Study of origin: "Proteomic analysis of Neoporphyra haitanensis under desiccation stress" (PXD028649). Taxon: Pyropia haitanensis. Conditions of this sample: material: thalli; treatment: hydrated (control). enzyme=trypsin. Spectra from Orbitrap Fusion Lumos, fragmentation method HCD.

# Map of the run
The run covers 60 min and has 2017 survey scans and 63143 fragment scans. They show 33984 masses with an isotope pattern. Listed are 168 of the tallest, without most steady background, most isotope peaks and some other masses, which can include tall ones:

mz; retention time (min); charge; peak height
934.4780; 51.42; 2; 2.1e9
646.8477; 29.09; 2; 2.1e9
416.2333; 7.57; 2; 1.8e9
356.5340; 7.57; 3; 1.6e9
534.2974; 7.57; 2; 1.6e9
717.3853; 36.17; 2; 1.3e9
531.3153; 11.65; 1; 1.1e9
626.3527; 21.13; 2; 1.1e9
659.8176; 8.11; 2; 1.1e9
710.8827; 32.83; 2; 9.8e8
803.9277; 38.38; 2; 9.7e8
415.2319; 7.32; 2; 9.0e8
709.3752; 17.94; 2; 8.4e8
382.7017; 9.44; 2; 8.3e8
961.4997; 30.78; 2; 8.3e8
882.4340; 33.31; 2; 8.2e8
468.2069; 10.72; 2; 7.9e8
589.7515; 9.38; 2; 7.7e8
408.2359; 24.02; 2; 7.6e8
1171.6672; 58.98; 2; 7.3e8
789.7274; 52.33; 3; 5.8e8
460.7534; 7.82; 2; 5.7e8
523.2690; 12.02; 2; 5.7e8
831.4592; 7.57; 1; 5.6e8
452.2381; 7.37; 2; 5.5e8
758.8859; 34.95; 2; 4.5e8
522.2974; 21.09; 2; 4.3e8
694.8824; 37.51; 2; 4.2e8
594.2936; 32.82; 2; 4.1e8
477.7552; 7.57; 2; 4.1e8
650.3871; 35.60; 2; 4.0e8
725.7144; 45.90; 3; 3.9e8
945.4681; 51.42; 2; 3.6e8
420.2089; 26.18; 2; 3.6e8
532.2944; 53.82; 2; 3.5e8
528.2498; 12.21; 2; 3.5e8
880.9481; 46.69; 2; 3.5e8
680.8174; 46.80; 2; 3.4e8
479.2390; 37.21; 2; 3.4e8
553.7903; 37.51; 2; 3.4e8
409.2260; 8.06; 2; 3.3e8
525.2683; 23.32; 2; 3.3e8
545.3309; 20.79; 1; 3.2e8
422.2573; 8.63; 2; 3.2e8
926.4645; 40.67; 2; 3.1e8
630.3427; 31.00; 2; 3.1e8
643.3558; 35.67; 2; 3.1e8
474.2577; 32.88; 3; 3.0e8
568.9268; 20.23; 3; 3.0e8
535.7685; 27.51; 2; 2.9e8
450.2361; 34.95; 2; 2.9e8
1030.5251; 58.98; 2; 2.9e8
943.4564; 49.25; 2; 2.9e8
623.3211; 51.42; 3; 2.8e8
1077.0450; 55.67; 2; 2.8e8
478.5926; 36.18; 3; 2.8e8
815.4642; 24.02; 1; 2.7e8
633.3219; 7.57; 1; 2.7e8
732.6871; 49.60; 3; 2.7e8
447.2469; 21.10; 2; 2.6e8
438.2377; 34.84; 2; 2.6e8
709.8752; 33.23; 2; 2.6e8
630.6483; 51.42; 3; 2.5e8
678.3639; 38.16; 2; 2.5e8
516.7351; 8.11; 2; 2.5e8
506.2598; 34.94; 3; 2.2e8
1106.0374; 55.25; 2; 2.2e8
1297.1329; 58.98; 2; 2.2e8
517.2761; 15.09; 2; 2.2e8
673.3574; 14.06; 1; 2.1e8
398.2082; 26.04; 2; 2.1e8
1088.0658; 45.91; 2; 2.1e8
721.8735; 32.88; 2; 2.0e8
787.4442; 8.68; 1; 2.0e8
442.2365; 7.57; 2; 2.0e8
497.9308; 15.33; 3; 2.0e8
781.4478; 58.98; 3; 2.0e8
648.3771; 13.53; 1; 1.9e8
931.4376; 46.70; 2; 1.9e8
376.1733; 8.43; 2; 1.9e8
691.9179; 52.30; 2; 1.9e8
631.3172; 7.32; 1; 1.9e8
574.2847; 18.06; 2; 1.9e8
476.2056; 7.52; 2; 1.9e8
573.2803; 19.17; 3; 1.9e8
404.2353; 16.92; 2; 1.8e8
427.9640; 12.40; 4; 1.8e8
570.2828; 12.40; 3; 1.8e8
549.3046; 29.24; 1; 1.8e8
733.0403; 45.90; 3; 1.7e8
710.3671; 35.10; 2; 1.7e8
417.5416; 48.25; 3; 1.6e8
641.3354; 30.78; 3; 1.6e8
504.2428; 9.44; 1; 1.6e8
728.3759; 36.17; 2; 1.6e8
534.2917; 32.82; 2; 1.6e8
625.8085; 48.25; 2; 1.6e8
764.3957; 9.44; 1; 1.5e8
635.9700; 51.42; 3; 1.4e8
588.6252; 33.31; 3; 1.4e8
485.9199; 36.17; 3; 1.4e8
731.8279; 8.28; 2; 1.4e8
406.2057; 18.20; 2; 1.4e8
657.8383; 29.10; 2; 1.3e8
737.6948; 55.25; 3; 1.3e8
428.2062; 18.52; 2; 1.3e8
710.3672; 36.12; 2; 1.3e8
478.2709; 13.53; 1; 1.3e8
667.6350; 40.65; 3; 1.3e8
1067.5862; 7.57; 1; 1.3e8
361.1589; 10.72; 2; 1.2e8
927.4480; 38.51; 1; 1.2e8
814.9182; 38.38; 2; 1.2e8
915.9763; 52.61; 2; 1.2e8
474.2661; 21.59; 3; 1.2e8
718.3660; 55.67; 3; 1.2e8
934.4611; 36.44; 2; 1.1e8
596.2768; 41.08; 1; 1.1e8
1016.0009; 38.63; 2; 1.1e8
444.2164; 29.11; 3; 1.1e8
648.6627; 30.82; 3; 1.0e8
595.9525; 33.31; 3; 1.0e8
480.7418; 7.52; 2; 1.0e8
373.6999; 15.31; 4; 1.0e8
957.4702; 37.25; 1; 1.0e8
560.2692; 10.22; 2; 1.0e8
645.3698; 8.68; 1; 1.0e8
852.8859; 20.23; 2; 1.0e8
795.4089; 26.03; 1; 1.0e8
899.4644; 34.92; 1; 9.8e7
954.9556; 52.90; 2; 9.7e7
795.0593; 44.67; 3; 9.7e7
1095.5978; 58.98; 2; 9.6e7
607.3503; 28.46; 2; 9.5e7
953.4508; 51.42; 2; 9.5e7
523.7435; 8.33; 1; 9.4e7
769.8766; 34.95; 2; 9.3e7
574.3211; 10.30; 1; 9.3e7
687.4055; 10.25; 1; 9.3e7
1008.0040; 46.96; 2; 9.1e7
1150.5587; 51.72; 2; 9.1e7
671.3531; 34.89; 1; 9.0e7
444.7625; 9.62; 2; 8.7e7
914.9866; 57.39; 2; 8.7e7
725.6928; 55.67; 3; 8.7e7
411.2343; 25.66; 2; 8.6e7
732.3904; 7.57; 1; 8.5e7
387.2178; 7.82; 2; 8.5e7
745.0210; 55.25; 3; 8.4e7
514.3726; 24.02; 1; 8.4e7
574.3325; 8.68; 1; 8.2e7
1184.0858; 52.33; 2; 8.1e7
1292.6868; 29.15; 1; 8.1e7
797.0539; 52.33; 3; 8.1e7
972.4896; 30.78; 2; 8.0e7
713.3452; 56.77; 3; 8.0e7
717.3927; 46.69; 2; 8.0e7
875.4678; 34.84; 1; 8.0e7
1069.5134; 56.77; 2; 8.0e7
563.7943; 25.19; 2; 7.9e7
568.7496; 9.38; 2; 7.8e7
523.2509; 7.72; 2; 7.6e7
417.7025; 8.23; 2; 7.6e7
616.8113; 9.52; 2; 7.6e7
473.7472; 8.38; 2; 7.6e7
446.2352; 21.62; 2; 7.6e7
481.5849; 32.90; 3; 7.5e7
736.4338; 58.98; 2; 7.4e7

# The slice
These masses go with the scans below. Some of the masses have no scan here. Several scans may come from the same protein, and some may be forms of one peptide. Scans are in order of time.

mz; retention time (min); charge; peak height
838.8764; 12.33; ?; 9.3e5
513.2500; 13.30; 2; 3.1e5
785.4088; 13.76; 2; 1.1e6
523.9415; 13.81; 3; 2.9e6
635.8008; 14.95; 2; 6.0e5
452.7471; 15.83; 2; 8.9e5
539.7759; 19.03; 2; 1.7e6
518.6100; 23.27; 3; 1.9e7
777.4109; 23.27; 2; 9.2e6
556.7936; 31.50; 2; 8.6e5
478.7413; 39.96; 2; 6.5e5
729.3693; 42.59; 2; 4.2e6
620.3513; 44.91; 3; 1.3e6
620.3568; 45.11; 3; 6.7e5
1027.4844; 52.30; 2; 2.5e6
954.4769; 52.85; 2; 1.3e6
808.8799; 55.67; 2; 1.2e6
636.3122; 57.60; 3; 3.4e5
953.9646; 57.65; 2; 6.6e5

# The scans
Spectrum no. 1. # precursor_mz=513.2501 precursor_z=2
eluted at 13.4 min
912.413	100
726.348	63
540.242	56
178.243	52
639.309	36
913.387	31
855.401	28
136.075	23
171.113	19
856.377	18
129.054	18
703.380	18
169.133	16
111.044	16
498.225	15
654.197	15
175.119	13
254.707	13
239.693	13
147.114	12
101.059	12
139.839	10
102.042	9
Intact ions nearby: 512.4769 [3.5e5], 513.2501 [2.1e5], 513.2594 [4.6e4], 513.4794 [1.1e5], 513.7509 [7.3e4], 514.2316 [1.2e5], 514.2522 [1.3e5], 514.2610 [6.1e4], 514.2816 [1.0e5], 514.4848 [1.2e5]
Candidate peptides:
* LGESVSYDR: 99%
From: Uncharacterized protein (I4F81_011571, A0ACC3CFM9, Pyropia yezoensis)
Peak identities: 912.41 (y8), 726.35 (y6), 540.24 (y4), 639.31 (y5), 855.40 (y7), 136.08 (immonium Y), 171.11 (b2), 175.12 (y1)

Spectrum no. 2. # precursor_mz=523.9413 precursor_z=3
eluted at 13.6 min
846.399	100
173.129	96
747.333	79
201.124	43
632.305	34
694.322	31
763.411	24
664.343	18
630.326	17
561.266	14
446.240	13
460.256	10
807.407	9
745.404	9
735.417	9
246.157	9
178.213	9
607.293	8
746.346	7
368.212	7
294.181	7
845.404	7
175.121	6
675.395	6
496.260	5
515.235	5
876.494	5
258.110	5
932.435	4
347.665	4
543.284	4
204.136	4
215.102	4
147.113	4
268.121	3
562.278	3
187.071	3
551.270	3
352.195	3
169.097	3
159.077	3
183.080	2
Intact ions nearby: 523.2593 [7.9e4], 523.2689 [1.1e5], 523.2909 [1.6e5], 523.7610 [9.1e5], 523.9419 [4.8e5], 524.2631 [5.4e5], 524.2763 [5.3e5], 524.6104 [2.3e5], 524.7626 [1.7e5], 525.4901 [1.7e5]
Candidate peptides:
* LTHTGPGVLSM(ox)ANAGK: 99%
From: Peptidyl-prolyl cis-trans isomerase (H9U2Q2, Pyropia haitanensis)
Peak identities: 694.32 (y7), 763.41 (b8), 664.34 (b7), 630.33 (y7-64), 460.26 (y5), 807.41 (y8), 745.40 (b8-18), 735.42 (a8), 607.29 (y6), 876.49 (b9), 347.67 (y7^2+), 204.14 (y2), 147.11 (y1), 352.20 (b3)

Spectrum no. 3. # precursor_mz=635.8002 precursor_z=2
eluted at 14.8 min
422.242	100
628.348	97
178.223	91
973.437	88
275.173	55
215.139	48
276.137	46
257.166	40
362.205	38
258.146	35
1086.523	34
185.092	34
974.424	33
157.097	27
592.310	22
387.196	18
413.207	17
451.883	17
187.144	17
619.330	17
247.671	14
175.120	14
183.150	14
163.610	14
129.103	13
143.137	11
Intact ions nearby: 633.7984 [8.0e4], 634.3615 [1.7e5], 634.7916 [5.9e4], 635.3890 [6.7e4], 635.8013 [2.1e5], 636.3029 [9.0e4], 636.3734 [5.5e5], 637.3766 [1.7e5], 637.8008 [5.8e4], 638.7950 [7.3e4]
Candidate peptides:
* SPIDDDPEVQR: 99%
From: Uncharacterized protein (I4F81_007877, A0ACC3C5X9, Pyropia yezoensis)
Peak identities: 628.35 (y5), 973.44 (y8), 1086.52 (y9), 185.09 (b2), 157.10 (a2), 413.21 (b4), 175.12 (y1)

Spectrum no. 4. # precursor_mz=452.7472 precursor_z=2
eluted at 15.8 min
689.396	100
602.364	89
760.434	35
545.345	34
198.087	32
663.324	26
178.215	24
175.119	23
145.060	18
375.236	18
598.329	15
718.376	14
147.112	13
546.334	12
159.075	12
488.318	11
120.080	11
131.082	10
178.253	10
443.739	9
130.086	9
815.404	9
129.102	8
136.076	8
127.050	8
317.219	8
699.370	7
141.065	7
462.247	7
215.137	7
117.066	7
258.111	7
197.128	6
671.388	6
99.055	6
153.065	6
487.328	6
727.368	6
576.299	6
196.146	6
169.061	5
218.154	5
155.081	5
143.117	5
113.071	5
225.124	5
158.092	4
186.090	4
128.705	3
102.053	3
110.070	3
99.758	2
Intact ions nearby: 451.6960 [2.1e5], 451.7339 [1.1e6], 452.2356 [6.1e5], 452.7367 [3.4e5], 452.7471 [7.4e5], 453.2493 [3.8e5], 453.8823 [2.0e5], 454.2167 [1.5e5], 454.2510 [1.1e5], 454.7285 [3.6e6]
Candidate peptides:
* GSASGGLSLR: 99%
From: Uncharacterized protein (I4F81_002785, A0ACC3BS05, Pyropia yezoensis)
Peak identities: 689.40 (y7), 602.36 (y6), 760.43 (y8), 545.35 (y5), 198.09 (b3-18), 175.12 (y1), 145.06 (b2), 375.24 (y3), 159.08 (SA internal), 488.32 (y4), 131.08 (SA-28 internal), 443.74 (precursor-18^2+), 127.05 (b2-18), 141.07 (SA-18 internal), 117.07 (a2), 671.39 (y7-18), 158.09 (y1-17)

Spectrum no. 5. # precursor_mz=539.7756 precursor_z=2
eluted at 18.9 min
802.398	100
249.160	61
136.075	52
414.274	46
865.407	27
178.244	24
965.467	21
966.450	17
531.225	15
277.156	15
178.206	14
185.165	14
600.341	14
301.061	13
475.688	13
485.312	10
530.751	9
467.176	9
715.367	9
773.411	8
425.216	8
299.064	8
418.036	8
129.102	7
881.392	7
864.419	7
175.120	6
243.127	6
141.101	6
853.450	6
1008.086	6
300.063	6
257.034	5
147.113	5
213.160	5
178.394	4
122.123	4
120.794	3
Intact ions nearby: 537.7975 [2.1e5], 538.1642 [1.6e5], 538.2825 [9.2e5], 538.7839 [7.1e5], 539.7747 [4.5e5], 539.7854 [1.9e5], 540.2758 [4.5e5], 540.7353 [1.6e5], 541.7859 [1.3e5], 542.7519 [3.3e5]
Candidate peptides:
* LYSDDAPGLK: 99%
From: Uncharacterized protein (I4F81_002785, A0ACC3BS05, Pyropia yezoensis)
Peak identities: 802.40 (y8), 249.16 (a2), 136.08 (immonium Y), 414.27 (y4), 965.47 (y9), 277.16 (b2), 600.34 (y6), 485.31 (y5), 715.37 (y7), 129.10 (y1-18), 147.11 (y1)

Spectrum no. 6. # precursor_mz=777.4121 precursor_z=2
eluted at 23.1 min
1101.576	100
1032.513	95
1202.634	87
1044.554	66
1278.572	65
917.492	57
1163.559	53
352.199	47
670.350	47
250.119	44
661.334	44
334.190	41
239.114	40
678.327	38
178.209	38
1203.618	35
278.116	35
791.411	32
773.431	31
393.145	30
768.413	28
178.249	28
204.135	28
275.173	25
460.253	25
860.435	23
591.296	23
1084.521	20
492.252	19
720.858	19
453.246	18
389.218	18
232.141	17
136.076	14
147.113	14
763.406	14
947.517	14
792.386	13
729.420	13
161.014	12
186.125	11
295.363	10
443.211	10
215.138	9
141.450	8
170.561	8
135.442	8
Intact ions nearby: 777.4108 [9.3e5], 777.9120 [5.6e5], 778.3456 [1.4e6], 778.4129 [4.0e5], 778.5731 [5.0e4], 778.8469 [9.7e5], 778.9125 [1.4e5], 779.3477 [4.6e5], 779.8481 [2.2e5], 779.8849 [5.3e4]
Relative to scan 2, this peptide measures about 15.99 Da lighter. Recurring here: that scan's b3, b8, y1, y2 and y5. Moved by the same mass: that scan's y6 to 591.30, y7 to 678.33, y8 to 791.41.
Candidate peptides:
* LTHTGPGVLSMANAGK: 99%
From: Peptidyl-prolyl cis-trans isomerase (H9U2Q2, Pyropia haitanensis)
Peak identities: 1101.58 (y12), 1202.63 (y13), 1044.55 (y11), 352.20 (b3), 670.35 (y14^2+), 661.33 (y14-18^2+), 334.19 (b3-18), 239.11 (TH internal), 678.33 (y7), 791.41 (y8), 768.41 (precursor-18^2+), 204.14 (y2), 275.17 (y3), 460.25 (y5), 591.30 (y6), 492.25 (b5-18), 720.86 (y15^2+), 453.25 (b4), 389.22 (y4), 147.11 (y1), 763.41 (b8), 186.13 (y2-18), 215.14 (b2)

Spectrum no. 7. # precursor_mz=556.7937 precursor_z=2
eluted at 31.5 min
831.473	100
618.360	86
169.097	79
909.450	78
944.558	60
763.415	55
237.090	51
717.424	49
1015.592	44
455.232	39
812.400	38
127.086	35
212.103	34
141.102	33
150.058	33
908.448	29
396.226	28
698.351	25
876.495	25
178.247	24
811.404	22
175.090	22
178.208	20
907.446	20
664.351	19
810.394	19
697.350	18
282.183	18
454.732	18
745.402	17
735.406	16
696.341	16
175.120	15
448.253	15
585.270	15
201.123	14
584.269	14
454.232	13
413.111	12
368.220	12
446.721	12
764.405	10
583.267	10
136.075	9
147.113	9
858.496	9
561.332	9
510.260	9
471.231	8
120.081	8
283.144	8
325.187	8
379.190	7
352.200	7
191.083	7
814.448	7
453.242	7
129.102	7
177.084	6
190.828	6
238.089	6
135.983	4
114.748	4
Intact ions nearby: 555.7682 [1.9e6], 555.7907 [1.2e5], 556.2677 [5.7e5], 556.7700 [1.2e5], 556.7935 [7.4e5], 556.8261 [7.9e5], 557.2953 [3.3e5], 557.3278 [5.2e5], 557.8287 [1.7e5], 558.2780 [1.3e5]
Compared with scan 6, the neutral mass is about 441.24 Da lighter. Shared peaks include scan 6's b3, b4 and b8. Moved by the same mass: scan 6's y6 to 150.06 (y1 here), y7 to 237.09 (y2 here).
Candidate peptides:
* LTHTGPGVLSM: 99%
From: Peptidyl-prolyl cis-trans isomerase (H9U2Q2, Pyropia haitanensis)
Peak identities: 763.42 (b8), 237.09 (y2), 150.06 (y1), 876.50 (b9), 664.35 (b7), 745.40 (b8-18), 858.50 (b9-18), 510.26 (b5), 352.20 (b3), 453.24 (b4)

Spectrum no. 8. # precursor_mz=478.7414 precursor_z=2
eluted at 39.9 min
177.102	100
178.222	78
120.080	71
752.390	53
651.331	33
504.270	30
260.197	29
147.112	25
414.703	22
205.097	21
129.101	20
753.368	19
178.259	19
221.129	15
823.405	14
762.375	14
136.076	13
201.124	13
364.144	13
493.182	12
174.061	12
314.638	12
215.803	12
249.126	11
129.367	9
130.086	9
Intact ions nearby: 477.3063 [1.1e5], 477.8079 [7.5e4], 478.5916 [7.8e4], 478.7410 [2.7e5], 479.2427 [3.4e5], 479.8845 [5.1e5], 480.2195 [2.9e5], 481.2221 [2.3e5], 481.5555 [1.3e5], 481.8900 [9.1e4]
Candidate peptides:
* GFTFDELK: 99%
From: Uncharacterized protein (I4F81_001120, A0ACC3BKQ4, Pyropia yezoensis)
Peak identities: 177.10 (a2), 120.08 (immonium F), 752.39 (y6), 651.33 (y5), 504.27 (y4), 260.20 (y2), 147.11 (y1), 205.10 (b2), 129.10 (y1-18), 130.09 (y1-17)

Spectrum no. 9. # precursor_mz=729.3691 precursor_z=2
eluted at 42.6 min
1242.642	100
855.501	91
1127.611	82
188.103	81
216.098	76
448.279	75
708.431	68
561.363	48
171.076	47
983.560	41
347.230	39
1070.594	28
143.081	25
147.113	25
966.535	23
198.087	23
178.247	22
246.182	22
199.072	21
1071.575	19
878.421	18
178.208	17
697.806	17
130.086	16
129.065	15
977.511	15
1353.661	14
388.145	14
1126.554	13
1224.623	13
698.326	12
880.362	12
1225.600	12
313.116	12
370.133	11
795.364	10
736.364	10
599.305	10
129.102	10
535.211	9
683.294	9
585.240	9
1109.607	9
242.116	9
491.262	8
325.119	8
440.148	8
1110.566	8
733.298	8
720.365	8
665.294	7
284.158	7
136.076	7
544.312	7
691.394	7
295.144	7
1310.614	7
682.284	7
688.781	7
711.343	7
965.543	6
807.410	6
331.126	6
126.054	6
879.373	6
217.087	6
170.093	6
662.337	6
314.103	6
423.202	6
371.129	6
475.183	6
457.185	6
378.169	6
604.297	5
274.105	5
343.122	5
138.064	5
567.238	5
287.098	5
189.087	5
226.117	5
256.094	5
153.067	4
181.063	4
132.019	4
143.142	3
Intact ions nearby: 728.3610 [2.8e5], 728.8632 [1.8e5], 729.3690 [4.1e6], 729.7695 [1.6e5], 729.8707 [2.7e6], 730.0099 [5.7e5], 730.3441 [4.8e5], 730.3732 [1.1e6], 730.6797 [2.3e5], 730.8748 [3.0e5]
Candidate peptides:
* DTNGSQFFLTTVK: 99%
From: Peptidyl-prolyl cis-trans isomerase (H9U2Q2, Pyropia haitanensis) (or a close relative)
Peak identities: 855.50 (y7), 1127.61 (y10), 188.10 (TN-28 internal), 216.10 (TN internal), 448.28 (y4), 708.43 (y6), 561.36 (y5), 983.56 (y8), 347.23 (y3), 1070.59 (y9), 147.11 (y1), 966.54 (y8-17), 198.09 (TN-18 internal), 246.18 (y2), 199.07 (b2-18), 130.09 (y1-17), 388.15 (b4), 1224.62 (y11-17), 313.12 (b3-18), 129.10 (y1-18), 1109.61 (y10-18), 720.37 (precursor-18^2+), 295.14 (FF internal), 965.54 (y8-18), 331.13 (b3), 879.37 (b8-18), 314.10 (b3-17), 423.20 (QFF internal), 475.18 (b5), 189.09 (a2)

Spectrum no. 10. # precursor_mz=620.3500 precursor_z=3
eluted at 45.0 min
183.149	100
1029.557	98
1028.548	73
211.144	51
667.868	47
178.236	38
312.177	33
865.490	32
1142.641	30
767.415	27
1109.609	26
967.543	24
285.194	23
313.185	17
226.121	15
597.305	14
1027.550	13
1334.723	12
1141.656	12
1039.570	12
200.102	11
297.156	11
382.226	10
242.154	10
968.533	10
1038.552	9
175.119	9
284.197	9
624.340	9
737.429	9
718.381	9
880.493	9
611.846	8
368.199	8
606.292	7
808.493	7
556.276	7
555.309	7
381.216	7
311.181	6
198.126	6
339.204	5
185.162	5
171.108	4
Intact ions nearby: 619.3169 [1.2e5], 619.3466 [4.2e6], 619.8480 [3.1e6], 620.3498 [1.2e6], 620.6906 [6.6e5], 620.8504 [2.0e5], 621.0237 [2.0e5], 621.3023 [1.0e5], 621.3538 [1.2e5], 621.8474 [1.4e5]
Candidate peptides:
* AAGILVPQAASIGIAVDHR: 90%
From: Uncharacterized protein (I4F81_001120, A0ACC3BKQ4, Pyropia yezoensis)
Peak identities: 667.87 (y13^2+), 312.18 (y2), 767.42 (y7), 1109.61 (y11), 967.54 (y9), 285.19 (a4), 313.19 (b4), 597.31 (y5), 1334.72 (y13), 200.10 (b3), 297.16 (PQA internal), 1038.55 (y10), 175.12 (y1), 284.20 (GIL internal), 880.49 (y8), 555.31 (y11^2+)

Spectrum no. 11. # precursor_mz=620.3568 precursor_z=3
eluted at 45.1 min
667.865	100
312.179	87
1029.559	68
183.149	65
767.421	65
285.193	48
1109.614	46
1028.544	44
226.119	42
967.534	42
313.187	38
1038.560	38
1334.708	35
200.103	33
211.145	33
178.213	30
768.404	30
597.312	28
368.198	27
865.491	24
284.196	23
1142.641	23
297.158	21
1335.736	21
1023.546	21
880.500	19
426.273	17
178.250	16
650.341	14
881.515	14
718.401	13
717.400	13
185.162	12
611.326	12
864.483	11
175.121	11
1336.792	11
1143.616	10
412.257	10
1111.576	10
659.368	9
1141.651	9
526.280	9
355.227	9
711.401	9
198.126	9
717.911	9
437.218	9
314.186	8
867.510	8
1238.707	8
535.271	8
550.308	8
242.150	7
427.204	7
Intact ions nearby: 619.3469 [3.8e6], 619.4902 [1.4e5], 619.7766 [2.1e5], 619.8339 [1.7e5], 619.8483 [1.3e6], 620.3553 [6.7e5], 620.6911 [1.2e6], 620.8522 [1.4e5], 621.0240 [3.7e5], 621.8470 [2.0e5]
The same precursor as scan 10 and at about the same time. The peaks in common include scan 10's y5, y7, y8, y9, y10, y11, y13 and y13^2+.
Candidate peptides:
* AAGILVPQAASIGIAVDHR: 99%
From: Uncharacterized protein (I4F81_001120, A0ACC3BKQ4, Pyropia yezoensis)
Peak identities: 667.87 (y13^2+), 312.18 (y2), 767.42 (y7), 285.19 (a4), 1109.61 (y11), 226.12 (PQ internal), 967.53 (y9), 313.19 (b4), 1038.56 (y10), 1334.71 (y13), 200.10 (b3), 597.31 (y5), 284.20 (GIL internal), 297.16 (PQA internal), 880.50 (y8), 426.27 (b5), 717.40 (y14^2+), 175.12 (y1), 526.28 (y4), 198.13 (PQ-28 internal), 242.15 (AGI internal), 427.20 (y3)

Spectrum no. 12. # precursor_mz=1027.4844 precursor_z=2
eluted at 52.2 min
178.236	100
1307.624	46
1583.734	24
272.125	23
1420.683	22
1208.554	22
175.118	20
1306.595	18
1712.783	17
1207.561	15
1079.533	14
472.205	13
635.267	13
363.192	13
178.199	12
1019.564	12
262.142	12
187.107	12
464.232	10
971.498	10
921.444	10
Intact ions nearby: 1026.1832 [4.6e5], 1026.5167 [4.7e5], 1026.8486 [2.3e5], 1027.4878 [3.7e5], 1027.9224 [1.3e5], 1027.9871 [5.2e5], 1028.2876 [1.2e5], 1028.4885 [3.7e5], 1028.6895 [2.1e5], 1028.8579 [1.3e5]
Candidate peptides: none found

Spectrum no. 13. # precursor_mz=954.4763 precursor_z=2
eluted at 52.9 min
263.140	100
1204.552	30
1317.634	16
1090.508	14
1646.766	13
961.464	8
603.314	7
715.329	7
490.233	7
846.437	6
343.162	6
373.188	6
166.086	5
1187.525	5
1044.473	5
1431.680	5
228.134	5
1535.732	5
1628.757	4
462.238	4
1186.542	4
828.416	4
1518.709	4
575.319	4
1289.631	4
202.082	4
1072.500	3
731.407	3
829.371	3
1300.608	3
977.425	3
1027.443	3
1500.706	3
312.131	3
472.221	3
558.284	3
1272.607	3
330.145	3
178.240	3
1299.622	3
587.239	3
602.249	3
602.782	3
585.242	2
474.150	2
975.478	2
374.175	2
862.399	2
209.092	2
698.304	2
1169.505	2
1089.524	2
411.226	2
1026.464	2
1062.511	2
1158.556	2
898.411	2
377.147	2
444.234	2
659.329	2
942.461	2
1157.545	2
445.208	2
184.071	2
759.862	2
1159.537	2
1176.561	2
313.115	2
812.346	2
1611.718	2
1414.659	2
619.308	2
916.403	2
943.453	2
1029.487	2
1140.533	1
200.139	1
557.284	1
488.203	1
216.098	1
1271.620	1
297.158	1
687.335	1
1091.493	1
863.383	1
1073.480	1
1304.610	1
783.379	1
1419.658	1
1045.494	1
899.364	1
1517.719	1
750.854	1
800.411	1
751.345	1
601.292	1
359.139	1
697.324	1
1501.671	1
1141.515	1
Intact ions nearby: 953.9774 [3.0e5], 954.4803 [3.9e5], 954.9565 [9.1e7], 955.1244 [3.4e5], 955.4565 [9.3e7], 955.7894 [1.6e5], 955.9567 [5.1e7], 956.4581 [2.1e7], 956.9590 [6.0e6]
Candidate peptides: no confident match

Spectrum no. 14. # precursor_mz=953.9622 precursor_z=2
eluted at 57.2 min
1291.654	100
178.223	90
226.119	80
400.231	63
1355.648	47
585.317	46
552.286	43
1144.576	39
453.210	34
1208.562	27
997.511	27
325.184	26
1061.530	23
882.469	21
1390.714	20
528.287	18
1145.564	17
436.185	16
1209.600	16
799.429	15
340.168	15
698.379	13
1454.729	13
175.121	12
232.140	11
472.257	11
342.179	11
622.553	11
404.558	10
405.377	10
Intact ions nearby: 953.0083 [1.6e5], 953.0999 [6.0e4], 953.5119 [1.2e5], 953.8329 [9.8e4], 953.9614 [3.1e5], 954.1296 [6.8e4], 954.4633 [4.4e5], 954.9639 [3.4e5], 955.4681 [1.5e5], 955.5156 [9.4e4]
Candidate peptides:
* (ac)-ANPQVFFDM(ox)TIGGAPAGR: 99%
From: Peptidyl-prolyl cis-trans isomerase (H9U2Q2, Pyropia haitanensis)
Peak identities: 1291.65 (y13-64), 226.12 (GAP internal), 400.23 (y4), 1355.65 (y13), 585.32 (y7), 552.29 (b5), 1144.58 (y12-64), 453.21 (b4), 1208.56 (y12), 997.51 (y11-64), 1390.71 (y14-64), 528.29 (y6), 436.19 (b4-17), 799.43 (y9), 1454.73 (y14), 175.12 (y1), 232.14 (y2), 472.26 (PQVF internal)

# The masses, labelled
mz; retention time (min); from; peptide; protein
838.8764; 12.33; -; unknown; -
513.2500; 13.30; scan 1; LGESVSYDR; Uncharacterized protein (A0ACC3CFM9)
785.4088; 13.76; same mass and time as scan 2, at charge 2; LTHTGPGVLSM(ox)ANAGK; Peptidyl-prolyl cis-trans isomerase (H9U2Q2)
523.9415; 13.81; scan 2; LTHTGPGVLSM(ox)ANAGK; Peptidyl-prolyl cis-trans isomerase (H9U2Q2)
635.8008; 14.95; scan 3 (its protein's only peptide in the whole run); SPIDDDPEVQR; Uncharacterized protein (A0ACC3C5X9) (rests on one peptide)
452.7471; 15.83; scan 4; GSASGGLSLR; Uncharacterized protein (A0ACC3BS05)
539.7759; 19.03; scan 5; LYSDDAPGLK; Uncharacterized protein (A0ACC3BS05)
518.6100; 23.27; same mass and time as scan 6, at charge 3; LTHTGPGVLSMANAGK; Peptidyl-prolyl cis-trans isomerase (H9U2Q2)
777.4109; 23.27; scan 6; LTHTGPGVLSMANAGK; Peptidyl-prolyl cis-trans isomerase (H9U2Q2)
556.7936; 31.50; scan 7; LTHTGPGVLSM; Peptidyl-prolyl cis-trans isomerase (H9U2Q2)
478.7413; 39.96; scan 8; GFTFDELK; Uncharacterized protein (A0ACC3BKQ4)
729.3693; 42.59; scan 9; DTNGSQFFLTTVK; Peptidyl-prolyl cis-trans isomerase (H9U2Q2) (or a close relative)
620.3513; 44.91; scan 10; AAGILVPQAASIGIAVDHR; Uncharacterized protein (A0ACC3BKQ4)
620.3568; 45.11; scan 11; AAGILVPQAASIGIAVDHR; Uncharacterized protein (A0ACC3BKQ4)
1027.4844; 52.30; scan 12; unknown; -
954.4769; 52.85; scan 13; unknown; -
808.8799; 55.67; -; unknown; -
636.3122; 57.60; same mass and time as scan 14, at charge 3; (ac)-ANPQVFFDM(ox)TIGGAPAGR; Peptidyl-prolyl cis-trans isomerase (H9U2Q2)
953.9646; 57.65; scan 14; (ac)-ANPQVFFDM(ox)TIGGAPAGR; Peptidyl-prolyl cis-trans isomerase (H9U2Q2)

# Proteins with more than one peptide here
- Scans 2, 6, 7, 9 and 14: 4 peptides of Peptidyl-prolyl cis-trans isomerase (H9U2Q2, Pyropia haitanensis). These scans cover residues 2-19 and 90-118 of its 164 residues. 1 of the peptides could also come from a close relative.
- Scans 4 and 5: 2 peptides of Uncharacterized protein (I4F81_002785, A0ACC3BS05, Pyropia yezoensis). These scans cover residues 46-65 of its 95 residues.
- Scans 8, 10 and 11: 2 peptides of Uncharacterized protein (I4F81_001120, A0ACC3BKQ4, Pyropia yezoensis). These scans cover residues 121-147 of its 257 residues.